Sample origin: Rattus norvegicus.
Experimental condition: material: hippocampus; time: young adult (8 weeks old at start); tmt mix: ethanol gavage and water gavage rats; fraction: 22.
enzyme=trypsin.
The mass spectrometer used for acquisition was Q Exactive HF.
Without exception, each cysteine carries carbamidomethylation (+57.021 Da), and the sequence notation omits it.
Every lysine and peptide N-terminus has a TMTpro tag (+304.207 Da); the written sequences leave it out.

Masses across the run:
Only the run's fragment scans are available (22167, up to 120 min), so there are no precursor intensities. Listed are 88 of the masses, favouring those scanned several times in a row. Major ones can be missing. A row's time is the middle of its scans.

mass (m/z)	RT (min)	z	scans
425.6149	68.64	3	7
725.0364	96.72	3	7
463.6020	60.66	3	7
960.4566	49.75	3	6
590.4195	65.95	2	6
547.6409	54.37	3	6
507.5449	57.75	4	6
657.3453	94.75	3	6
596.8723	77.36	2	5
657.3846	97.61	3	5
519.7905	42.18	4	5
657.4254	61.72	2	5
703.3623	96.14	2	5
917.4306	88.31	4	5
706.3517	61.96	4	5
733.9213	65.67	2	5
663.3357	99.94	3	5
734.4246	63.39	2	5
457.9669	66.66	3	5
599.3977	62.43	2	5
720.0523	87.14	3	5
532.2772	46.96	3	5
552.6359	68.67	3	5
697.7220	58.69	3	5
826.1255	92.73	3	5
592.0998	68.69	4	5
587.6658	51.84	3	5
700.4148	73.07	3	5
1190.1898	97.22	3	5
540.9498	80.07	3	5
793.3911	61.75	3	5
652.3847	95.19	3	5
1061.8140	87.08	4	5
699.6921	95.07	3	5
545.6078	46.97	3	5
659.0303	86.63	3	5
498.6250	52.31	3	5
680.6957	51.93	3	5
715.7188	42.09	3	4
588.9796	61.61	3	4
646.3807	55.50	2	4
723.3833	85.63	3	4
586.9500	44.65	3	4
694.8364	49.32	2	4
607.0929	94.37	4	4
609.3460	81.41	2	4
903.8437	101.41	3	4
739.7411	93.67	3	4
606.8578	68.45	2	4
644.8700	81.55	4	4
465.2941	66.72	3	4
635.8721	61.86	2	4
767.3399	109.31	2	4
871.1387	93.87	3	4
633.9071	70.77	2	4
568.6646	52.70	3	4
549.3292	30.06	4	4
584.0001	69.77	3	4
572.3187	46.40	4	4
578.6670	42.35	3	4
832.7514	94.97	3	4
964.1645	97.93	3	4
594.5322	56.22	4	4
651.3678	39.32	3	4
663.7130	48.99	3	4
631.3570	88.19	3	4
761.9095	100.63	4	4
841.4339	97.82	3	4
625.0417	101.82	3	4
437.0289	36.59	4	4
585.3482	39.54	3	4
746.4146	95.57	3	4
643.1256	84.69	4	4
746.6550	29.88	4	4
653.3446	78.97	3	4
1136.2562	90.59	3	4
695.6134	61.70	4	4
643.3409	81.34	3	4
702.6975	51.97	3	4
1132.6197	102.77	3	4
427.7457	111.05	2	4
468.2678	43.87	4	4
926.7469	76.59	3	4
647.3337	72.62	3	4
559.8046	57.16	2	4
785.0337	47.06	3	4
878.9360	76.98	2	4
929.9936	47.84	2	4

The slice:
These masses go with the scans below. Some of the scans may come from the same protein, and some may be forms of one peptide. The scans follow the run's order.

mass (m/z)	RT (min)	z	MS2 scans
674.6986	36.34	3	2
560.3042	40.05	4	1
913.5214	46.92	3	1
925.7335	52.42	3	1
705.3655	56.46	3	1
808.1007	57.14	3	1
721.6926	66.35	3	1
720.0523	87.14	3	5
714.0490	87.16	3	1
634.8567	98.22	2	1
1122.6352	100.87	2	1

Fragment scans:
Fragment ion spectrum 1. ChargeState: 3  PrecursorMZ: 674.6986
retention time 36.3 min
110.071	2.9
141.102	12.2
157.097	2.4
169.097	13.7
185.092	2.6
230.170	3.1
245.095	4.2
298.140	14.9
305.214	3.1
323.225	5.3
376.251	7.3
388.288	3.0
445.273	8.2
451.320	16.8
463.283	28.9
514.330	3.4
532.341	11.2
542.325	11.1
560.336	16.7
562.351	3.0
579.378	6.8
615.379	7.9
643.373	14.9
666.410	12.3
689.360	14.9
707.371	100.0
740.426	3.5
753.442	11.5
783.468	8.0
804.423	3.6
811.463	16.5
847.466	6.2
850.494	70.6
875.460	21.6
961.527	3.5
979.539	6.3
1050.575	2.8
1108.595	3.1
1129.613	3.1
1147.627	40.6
Peptide call: ASPM(ox)PAPAEPSSQK
ID confidence: 0.99
Not ruled out: none
Source protein: Protein piccolo (Pclo, Q9JKS6)
Annotated peaks: 141.102: internal PA-CO, 157.097: internal SP-CO, 169.097: internal PA, 185.092: internal SP, 245.095: internal PM(ox), 298.140: internal PAE, 305.214: cleaved tag, 376.251: b1, 445.273: b2-H2O, 451.320: y1, 463.283: b2, 532.341: a3, 542.325: b3-H2O, 560.336: b3, 562.351: y2-NH3, 579.378: y2, 643.373: b4-CH4SO, 666.410: y3, 689.360: b4-H2O, 707.371: b4, 740.426: b5-CH4SO, 753.442: y4, 804.423: b5, 811.463: b6-CH4SO, 847.466: a6, 850.494: y5, 875.460: b6, 961.527: y6-H2O, 979.539: y6, 1050.575: y7, 1108.595: b9-CH4SO, 1129.613: y8-H2O, 1147.627: y8

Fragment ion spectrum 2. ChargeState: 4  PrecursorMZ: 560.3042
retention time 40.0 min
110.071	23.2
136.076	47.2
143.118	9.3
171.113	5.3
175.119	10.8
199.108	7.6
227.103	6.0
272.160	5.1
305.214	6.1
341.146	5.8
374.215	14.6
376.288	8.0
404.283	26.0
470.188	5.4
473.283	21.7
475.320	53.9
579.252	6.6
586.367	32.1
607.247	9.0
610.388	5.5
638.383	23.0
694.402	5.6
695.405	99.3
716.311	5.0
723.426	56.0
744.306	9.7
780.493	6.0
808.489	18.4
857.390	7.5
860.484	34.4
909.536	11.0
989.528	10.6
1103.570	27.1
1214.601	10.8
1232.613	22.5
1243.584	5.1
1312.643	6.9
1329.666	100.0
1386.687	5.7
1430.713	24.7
Peptide call: VAYGITPENEHHLVAQR
ID confidence: 0.99
Not ruled out: none
Source protein: Transporter (Slc6a2, A6KD51)
Annotated peaks: 110.071: immonium H, 136.076: immonium Y, 143.118: internal GI-CO, 171.113: internal GI, 175.119: y1, 199.108: internal TP, 227.103: internal PE, 272.160: internal GIT, 305.214: cleaved tag, 341.146: internal PEN, 374.215: y3, 376.288: a1, 404.283: b1, 470.188: internal PENE, 473.283: y4, 475.320: b2, 586.367: y5, 607.247: internal PENEH, 610.388: a3, 638.383: b3, 695.405: b4, 723.426: y6, 744.306: internal PENEHH, 780.493: a5, 808.489: b5, 860.484: y7, 909.536: b6, 989.528: y8, 1103.570: y9, 1214.601: y10-H2O, 1232.613: y10, 1312.643: y11-NH3, 1329.666: y11, 1430.713: y12

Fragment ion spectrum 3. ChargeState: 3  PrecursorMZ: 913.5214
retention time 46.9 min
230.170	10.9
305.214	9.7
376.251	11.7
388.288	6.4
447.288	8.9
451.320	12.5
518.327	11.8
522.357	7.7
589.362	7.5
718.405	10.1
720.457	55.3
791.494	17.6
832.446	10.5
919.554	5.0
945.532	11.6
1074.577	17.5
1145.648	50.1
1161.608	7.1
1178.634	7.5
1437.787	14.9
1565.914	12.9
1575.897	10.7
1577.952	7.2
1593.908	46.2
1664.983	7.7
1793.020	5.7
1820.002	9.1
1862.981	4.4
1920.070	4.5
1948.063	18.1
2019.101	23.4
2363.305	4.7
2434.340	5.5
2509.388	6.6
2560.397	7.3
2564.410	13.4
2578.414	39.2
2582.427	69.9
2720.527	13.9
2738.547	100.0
Peptide call: AAAAENLESKPEQAPTAK
ID confidence: 0.99
Not ruled out: none
Source protein: Protein piccolo (Pclo, Q9JKS6)
Annotated peaks: 305.214: cleaved tag, 376.251: b1, 447.288: b2, 451.320: y1, 518.327: b3, 522.357: y2, 589.362: b4, 718.405: b5, 720.457: y4, 791.494: y5, 832.446: b6, 919.554: y6, 945.532: b7, 1074.577: b8, 1145.648: y8, 1161.608: b9, 1565.914: a10, 1575.897: b10-H2O, 1577.952: y9, 1593.908: b10, 1664.983: y10, 1820.002: b12, 1920.070: a13, 1948.063: b13, 2019.101: b14, 2363.305: y17, 2738.547: precursor

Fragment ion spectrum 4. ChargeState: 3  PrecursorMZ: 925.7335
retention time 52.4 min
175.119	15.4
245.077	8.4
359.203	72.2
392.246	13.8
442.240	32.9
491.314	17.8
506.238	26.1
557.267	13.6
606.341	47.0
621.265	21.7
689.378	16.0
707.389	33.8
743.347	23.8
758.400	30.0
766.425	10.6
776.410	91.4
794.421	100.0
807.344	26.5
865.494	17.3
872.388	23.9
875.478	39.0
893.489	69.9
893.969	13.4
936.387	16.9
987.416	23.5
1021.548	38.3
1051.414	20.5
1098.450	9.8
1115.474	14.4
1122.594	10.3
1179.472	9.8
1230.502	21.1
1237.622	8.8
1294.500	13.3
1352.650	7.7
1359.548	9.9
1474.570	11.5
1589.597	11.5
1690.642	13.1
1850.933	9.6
Peptide call: SVDTSVQTDDEDQDEWDM(ox)PSR
ID confidence: 0.99
Not ruled out: none
Source protein: Protein piccolo (Pclo, Q9JKS6)
Annotated peaks: 175.119: y1, 245.077: internal DE, 359.203: y3, 392.246: b1, 442.240: y4-CH4SO, 491.314: b2, 506.238: y4, 557.267: y5-CH4SO, 606.341: b3, 621.265: y5, 689.378: b4-H2O, 707.389: b4, 743.347: y6-CH4SO, 766.425: a5, 776.410: b5-H2O, 794.421: b5, 807.344: y6, 865.494: a6, 872.388: y7-CH4SO, 875.478: b6-H2O, 893.489: b6, 936.387: y7, 987.416: y8-CH4SO, 1021.548: b7, 1051.414: y8, 1115.474: y9-CH4SO, 1122.594: b8, 1179.472: y9, 1230.502: y10-CH4SO, 1237.622: b9, 1294.500: y10, 1352.650: b10, 1359.548: y11-CH4SO, 1474.570: y12-CH4SO, 1589.597: y13-CH4SO, 1690.642: y14-CH4SO

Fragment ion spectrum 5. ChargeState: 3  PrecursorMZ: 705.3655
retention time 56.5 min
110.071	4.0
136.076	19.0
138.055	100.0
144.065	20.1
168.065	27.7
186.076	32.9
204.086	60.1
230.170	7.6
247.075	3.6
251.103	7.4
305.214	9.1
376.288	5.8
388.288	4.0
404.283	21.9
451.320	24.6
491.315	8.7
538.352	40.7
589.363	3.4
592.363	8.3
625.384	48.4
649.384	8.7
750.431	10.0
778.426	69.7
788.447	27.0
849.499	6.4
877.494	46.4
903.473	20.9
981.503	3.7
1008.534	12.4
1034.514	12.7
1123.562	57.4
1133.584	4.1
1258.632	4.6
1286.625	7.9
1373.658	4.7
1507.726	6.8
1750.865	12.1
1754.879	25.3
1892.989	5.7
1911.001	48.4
Peptide call: VSTGEVMDYSSK + O-linked sugar of composition HexNAc1 (+203.079 Da) (site open)
ID confidence: 0.90
Not ruled out: none
Source protein: Protein piccolo (Pclo, Q9JKS6)
Annotated peaks: 136.076: immonium Y, 138.055: ox HexNAc fragment, 144.065: ox HexNAc fragment, 168.065: ox HexNAc-2H2O, 186.076: ox HexNAc-H2O, 204.086: ox HexNAc, 247.075: internal MD, 251.103: internal YS, 305.214: cleaved tag, 376.288: a1, 404.283: b1, 451.320: y1, 491.315: b2, 538.352: y2, 592.363: b3, 625.384: y3, 649.384: b4, 750.431: a5, 778.426: b5, 788.447: y4, 849.499: a6, 877.494: b6, 903.473: y5, 1008.534: b7, 1034.514: y6, 1123.562: b8, 1133.584: y7, 1258.632: a9, 1286.625: b9, 1373.658: b10, 1507.726: y11, 1911.001: Y0

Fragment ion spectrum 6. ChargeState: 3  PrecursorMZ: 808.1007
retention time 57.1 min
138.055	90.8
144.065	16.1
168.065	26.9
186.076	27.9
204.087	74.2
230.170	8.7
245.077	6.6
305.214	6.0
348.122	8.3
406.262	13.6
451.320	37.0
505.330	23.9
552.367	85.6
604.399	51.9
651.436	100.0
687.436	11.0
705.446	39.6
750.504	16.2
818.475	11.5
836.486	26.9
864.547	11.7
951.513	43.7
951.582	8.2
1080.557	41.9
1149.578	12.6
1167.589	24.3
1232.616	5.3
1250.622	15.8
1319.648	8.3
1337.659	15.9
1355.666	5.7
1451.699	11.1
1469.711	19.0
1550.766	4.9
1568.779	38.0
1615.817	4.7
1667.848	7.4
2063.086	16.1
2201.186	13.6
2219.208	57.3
Peptide call: TVVTMDESTSNVVTK + O-linked sugar of composition HexNAc1 (+203.079 Da) (site open)
ID confidence: 0.90
Not ruled out: none
Source protein: Protein piccolo (Pclo, Q9JKS6)
Annotated peaks: 138.055: ox HexNAc fragment, 144.065: ox HexNAc fragment, 168.065: ox HexNAc-2H2O, 186.076: ox HexNAc-H2O, 204.087: ox HexNAc, 245.077: internal DE, 305.214: cleaved tag, 348.122: internal TMD, 406.262: b1, 451.320: y1, 505.330: b2, 552.367: y2, 604.399: b3, 651.436: y3, 687.436: b4-H2O, 705.446: b4, 750.504: y4, 818.475: b5-H2O, 836.486: b5, 864.547: y5, 951.513: b6, 951.582: y6, 1080.557: b7, 1149.578: b8-H2O, 1167.589: b8, 1250.622: b9-H2O, 1337.659: b10-H2O, 1355.666: b10, 1451.699: b11-H2O, 1469.711: b11, 1550.766: b12-H2O, 1568.779: b12, 1615.817: y12, 1667.848: b13, 2219.208: Y0

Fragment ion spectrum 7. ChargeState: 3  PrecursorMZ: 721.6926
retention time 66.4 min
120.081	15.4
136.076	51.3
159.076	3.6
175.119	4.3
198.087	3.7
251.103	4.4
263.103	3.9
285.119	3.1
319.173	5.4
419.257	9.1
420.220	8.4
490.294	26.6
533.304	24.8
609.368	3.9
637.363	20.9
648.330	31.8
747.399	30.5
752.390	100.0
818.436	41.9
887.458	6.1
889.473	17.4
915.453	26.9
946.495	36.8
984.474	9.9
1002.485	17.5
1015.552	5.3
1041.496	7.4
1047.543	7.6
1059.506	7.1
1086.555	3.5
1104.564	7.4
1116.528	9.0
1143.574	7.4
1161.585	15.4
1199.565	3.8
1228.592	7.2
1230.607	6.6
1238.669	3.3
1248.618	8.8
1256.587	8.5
Peptide call: NAFDYSGGTGAAVDLTSGR
ID confidence: 0.99
Not ruled out: none
Source protein: Protein piccolo (Pclo, Q9JKS6)
Annotated peaks: 120.081: immonium F, 136.076: immonium Y, 159.076: internal GT, 175.119: y1, 251.103: internal YS, 263.103: internal FD, 319.173: y3, 419.257: b1, 420.220: y4, 490.294: b2, 533.304: y5, 609.368: a3, 637.363: b3, 648.330: y6, 747.399: y7, 752.390: b4, 818.436: y8, 887.458: a5, 889.473: y9, 915.453: b5, 946.495: y10, 984.474: b6-H2O, 1002.485: b6, 1041.496: b7-H2O, 1047.543: y11, 1059.506: b7, 1086.555: y12-H2O, 1104.564: y12, 1116.528: b8, 1143.574: y13-H2O, 1161.585: y13, 1199.565: b9-H2O, 1230.607: y14-H2O, 1248.618: y14, 1256.587: b10-H2O

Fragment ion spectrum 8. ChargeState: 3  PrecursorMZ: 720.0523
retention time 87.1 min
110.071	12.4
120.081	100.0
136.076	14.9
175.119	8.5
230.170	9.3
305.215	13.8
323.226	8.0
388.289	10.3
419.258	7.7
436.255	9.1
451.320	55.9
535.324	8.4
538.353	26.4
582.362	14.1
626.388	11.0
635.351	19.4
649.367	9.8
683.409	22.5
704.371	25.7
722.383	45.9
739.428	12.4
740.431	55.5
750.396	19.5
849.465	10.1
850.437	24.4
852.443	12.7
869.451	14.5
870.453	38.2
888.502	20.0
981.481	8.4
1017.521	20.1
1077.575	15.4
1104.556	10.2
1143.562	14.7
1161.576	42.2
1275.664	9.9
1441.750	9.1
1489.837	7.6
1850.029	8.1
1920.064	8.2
Peptide call: NSQSFFSGLFGGSSK
ID confidence: 0.90
Not ruled out: none
Source protein: Alpha-soluble NSF attachment protein (Napa, P54921)
Annotated peaks: 120.081: immonium F, 305.215: cleaved tag, 419.258: b1, 451.320: y1, 538.353: y2, 739.428: y5, 850.437: b5-H2O, 870.453: y14(2+)

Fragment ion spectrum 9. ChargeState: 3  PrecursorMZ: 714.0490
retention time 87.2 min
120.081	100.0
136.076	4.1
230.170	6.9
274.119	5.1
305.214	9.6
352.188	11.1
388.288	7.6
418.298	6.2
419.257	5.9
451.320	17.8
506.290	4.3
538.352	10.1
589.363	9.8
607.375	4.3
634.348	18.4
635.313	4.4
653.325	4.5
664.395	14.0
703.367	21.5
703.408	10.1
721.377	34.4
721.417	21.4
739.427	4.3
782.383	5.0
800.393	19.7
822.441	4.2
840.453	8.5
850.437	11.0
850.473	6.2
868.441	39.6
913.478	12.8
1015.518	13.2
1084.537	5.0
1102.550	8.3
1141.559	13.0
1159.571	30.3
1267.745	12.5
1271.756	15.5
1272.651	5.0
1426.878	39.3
Relative to scan 8, this peptide measures about 18.01 Da lighter. The peaks in common include that scan's b1, y1 and y2. Shifted by that mass: that scan's y5 to 721.417.
Peptide call: NSQSFFSGLFGGS(-h2o)SK
ID confidence: 0.85
Not ruled out: none
Source protein: Alpha-soluble NSF attachment protein (Napa, P54921)
Annotated peaks: 120.081: immonium F, 305.214: cleaved tag, 419.257: b1, 451.320: y1, 506.290: b2, 538.352: y2, 589.363: y3-H2O, 607.375: y3, 634.348: b3, 664.395: y4, 703.367: b4-H2O, 703.408: y5-H2O, 721.377: b4, 721.417: y5, 840.453: a5, 850.437: b5-H2O, 850.473: y6-H2O, 868.441: b5, 1015.518: b6, 1084.537: b7-H2O, 1102.550: b7, 1141.559: b8-H2O, 1159.571: b8, 1272.651: b9

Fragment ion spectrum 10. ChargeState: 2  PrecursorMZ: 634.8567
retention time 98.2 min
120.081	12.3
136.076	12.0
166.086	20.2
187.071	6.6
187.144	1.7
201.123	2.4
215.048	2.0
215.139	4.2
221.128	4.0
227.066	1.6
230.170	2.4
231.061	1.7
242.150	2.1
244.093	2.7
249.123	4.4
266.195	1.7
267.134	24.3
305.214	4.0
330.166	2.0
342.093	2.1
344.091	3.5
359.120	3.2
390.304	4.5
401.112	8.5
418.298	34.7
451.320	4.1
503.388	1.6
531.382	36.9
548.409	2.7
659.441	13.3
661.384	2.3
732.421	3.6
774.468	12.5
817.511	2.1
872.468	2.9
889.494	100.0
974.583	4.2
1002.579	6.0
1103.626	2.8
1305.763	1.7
Peptide call: LLQDDITF
ID confidence: 0.99
Not ruled out: none
Source protein: Protein piccolo (Pclo, Q9JKS6)
Annotated peaks: 120.081: immonium F, 166.086: y1, 187.144: internal IT-CO, 215.139: internal IT, 231.061: internal DD, 242.150: internal LQ, 244.093: internal QD, 249.123: y2-H2O, 267.134: y2, 305.214: cleaved tag, 330.166: internal DIT, 359.120: internal QDD, 390.304: a1, 418.298: b1, 503.388: a2, 531.382: b2, 659.441: b3, 774.468: b4, 872.468: b5-NH3, 889.494: b5, 974.583: a6, 1002.579: b6, 1103.626: b7

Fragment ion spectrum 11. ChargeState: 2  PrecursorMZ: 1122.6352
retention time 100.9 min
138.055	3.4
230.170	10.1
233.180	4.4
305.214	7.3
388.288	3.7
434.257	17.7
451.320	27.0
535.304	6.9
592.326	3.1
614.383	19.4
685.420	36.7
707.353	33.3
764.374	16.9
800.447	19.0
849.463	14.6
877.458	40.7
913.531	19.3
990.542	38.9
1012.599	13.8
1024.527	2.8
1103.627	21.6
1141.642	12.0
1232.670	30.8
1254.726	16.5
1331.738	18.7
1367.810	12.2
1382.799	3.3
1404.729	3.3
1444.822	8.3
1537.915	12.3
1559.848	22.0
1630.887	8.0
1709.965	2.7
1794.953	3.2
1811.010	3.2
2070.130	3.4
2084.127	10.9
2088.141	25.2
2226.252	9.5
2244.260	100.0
Peptide call: ETGDGIILEVLDAYK
ID confidence: 0.99
Not ruled out: none
Source protein: Protein piccolo (Pclo, Q9JKS6)
Annotated peaks: 305.214: cleaved tag, 434.257: b1, 451.320: y1, 535.304: b2, 592.326: b3, 614.383: y2, 685.420: y3, 707.353: b4, 764.374: b5, 800.447: y4, 849.463: a6, 877.458: b6, 913.531: y5, 990.542: b7, 1012.599: y6, 1103.627: b8, 1141.642: y7, 1232.670: b9, 1254.726: y8, 1331.738: b10, 1367.810: y9, 1444.822: b11, 1537.915: y11, 1559.848: b12, 1630.887: b13, 1709.965: y13, 1811.010: y14, 2244.260: precursor

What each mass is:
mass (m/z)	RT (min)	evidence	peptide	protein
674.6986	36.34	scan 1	ASPM(ox)PAPAEPSSQK	Pclo
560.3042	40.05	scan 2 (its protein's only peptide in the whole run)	VAYGITPENEHHLVAQR	Slc6a2 (rests on one peptide)
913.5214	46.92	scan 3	AAAAENLESKPEQAPTAK	Pclo
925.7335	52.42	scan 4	SVDTSVQTDDEDQDEWDM(ox)PSR	Pclo
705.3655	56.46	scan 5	VSTGEVMDYSSK and O-linked sugar of composition HexNAc1 (+203.079 Da), position not fixed by the fragments	Pclo
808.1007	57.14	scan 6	TVVTMDESTSNVVTK plus O-linked sugar of composition HexNAc1 (+203.079 Da), site not determined	Pclo
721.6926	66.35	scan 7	NAFDYSGGTGAAVDLTSGR	Pclo
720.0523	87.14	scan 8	NSQSFFSGLFGGSSK	Napa
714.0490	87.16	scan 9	NSQSFFSGLFGGS(-h2o)SK	Napa
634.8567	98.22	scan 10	LLQDDITF	Pclo
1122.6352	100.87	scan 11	ETGDGIILEVLDAYK	Pclo

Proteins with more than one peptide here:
- Scans 1, 3, 4, 5, 6, 7, 10 and 11: 8 peptides of Protein piccolo (Pclo, Q9JKS6). These scans cover residues 953-970, 1085-1098, 2252-2266, 2852-2866, 2956-2986, 3412-3432 and 4182-4189 of its 5085 residues.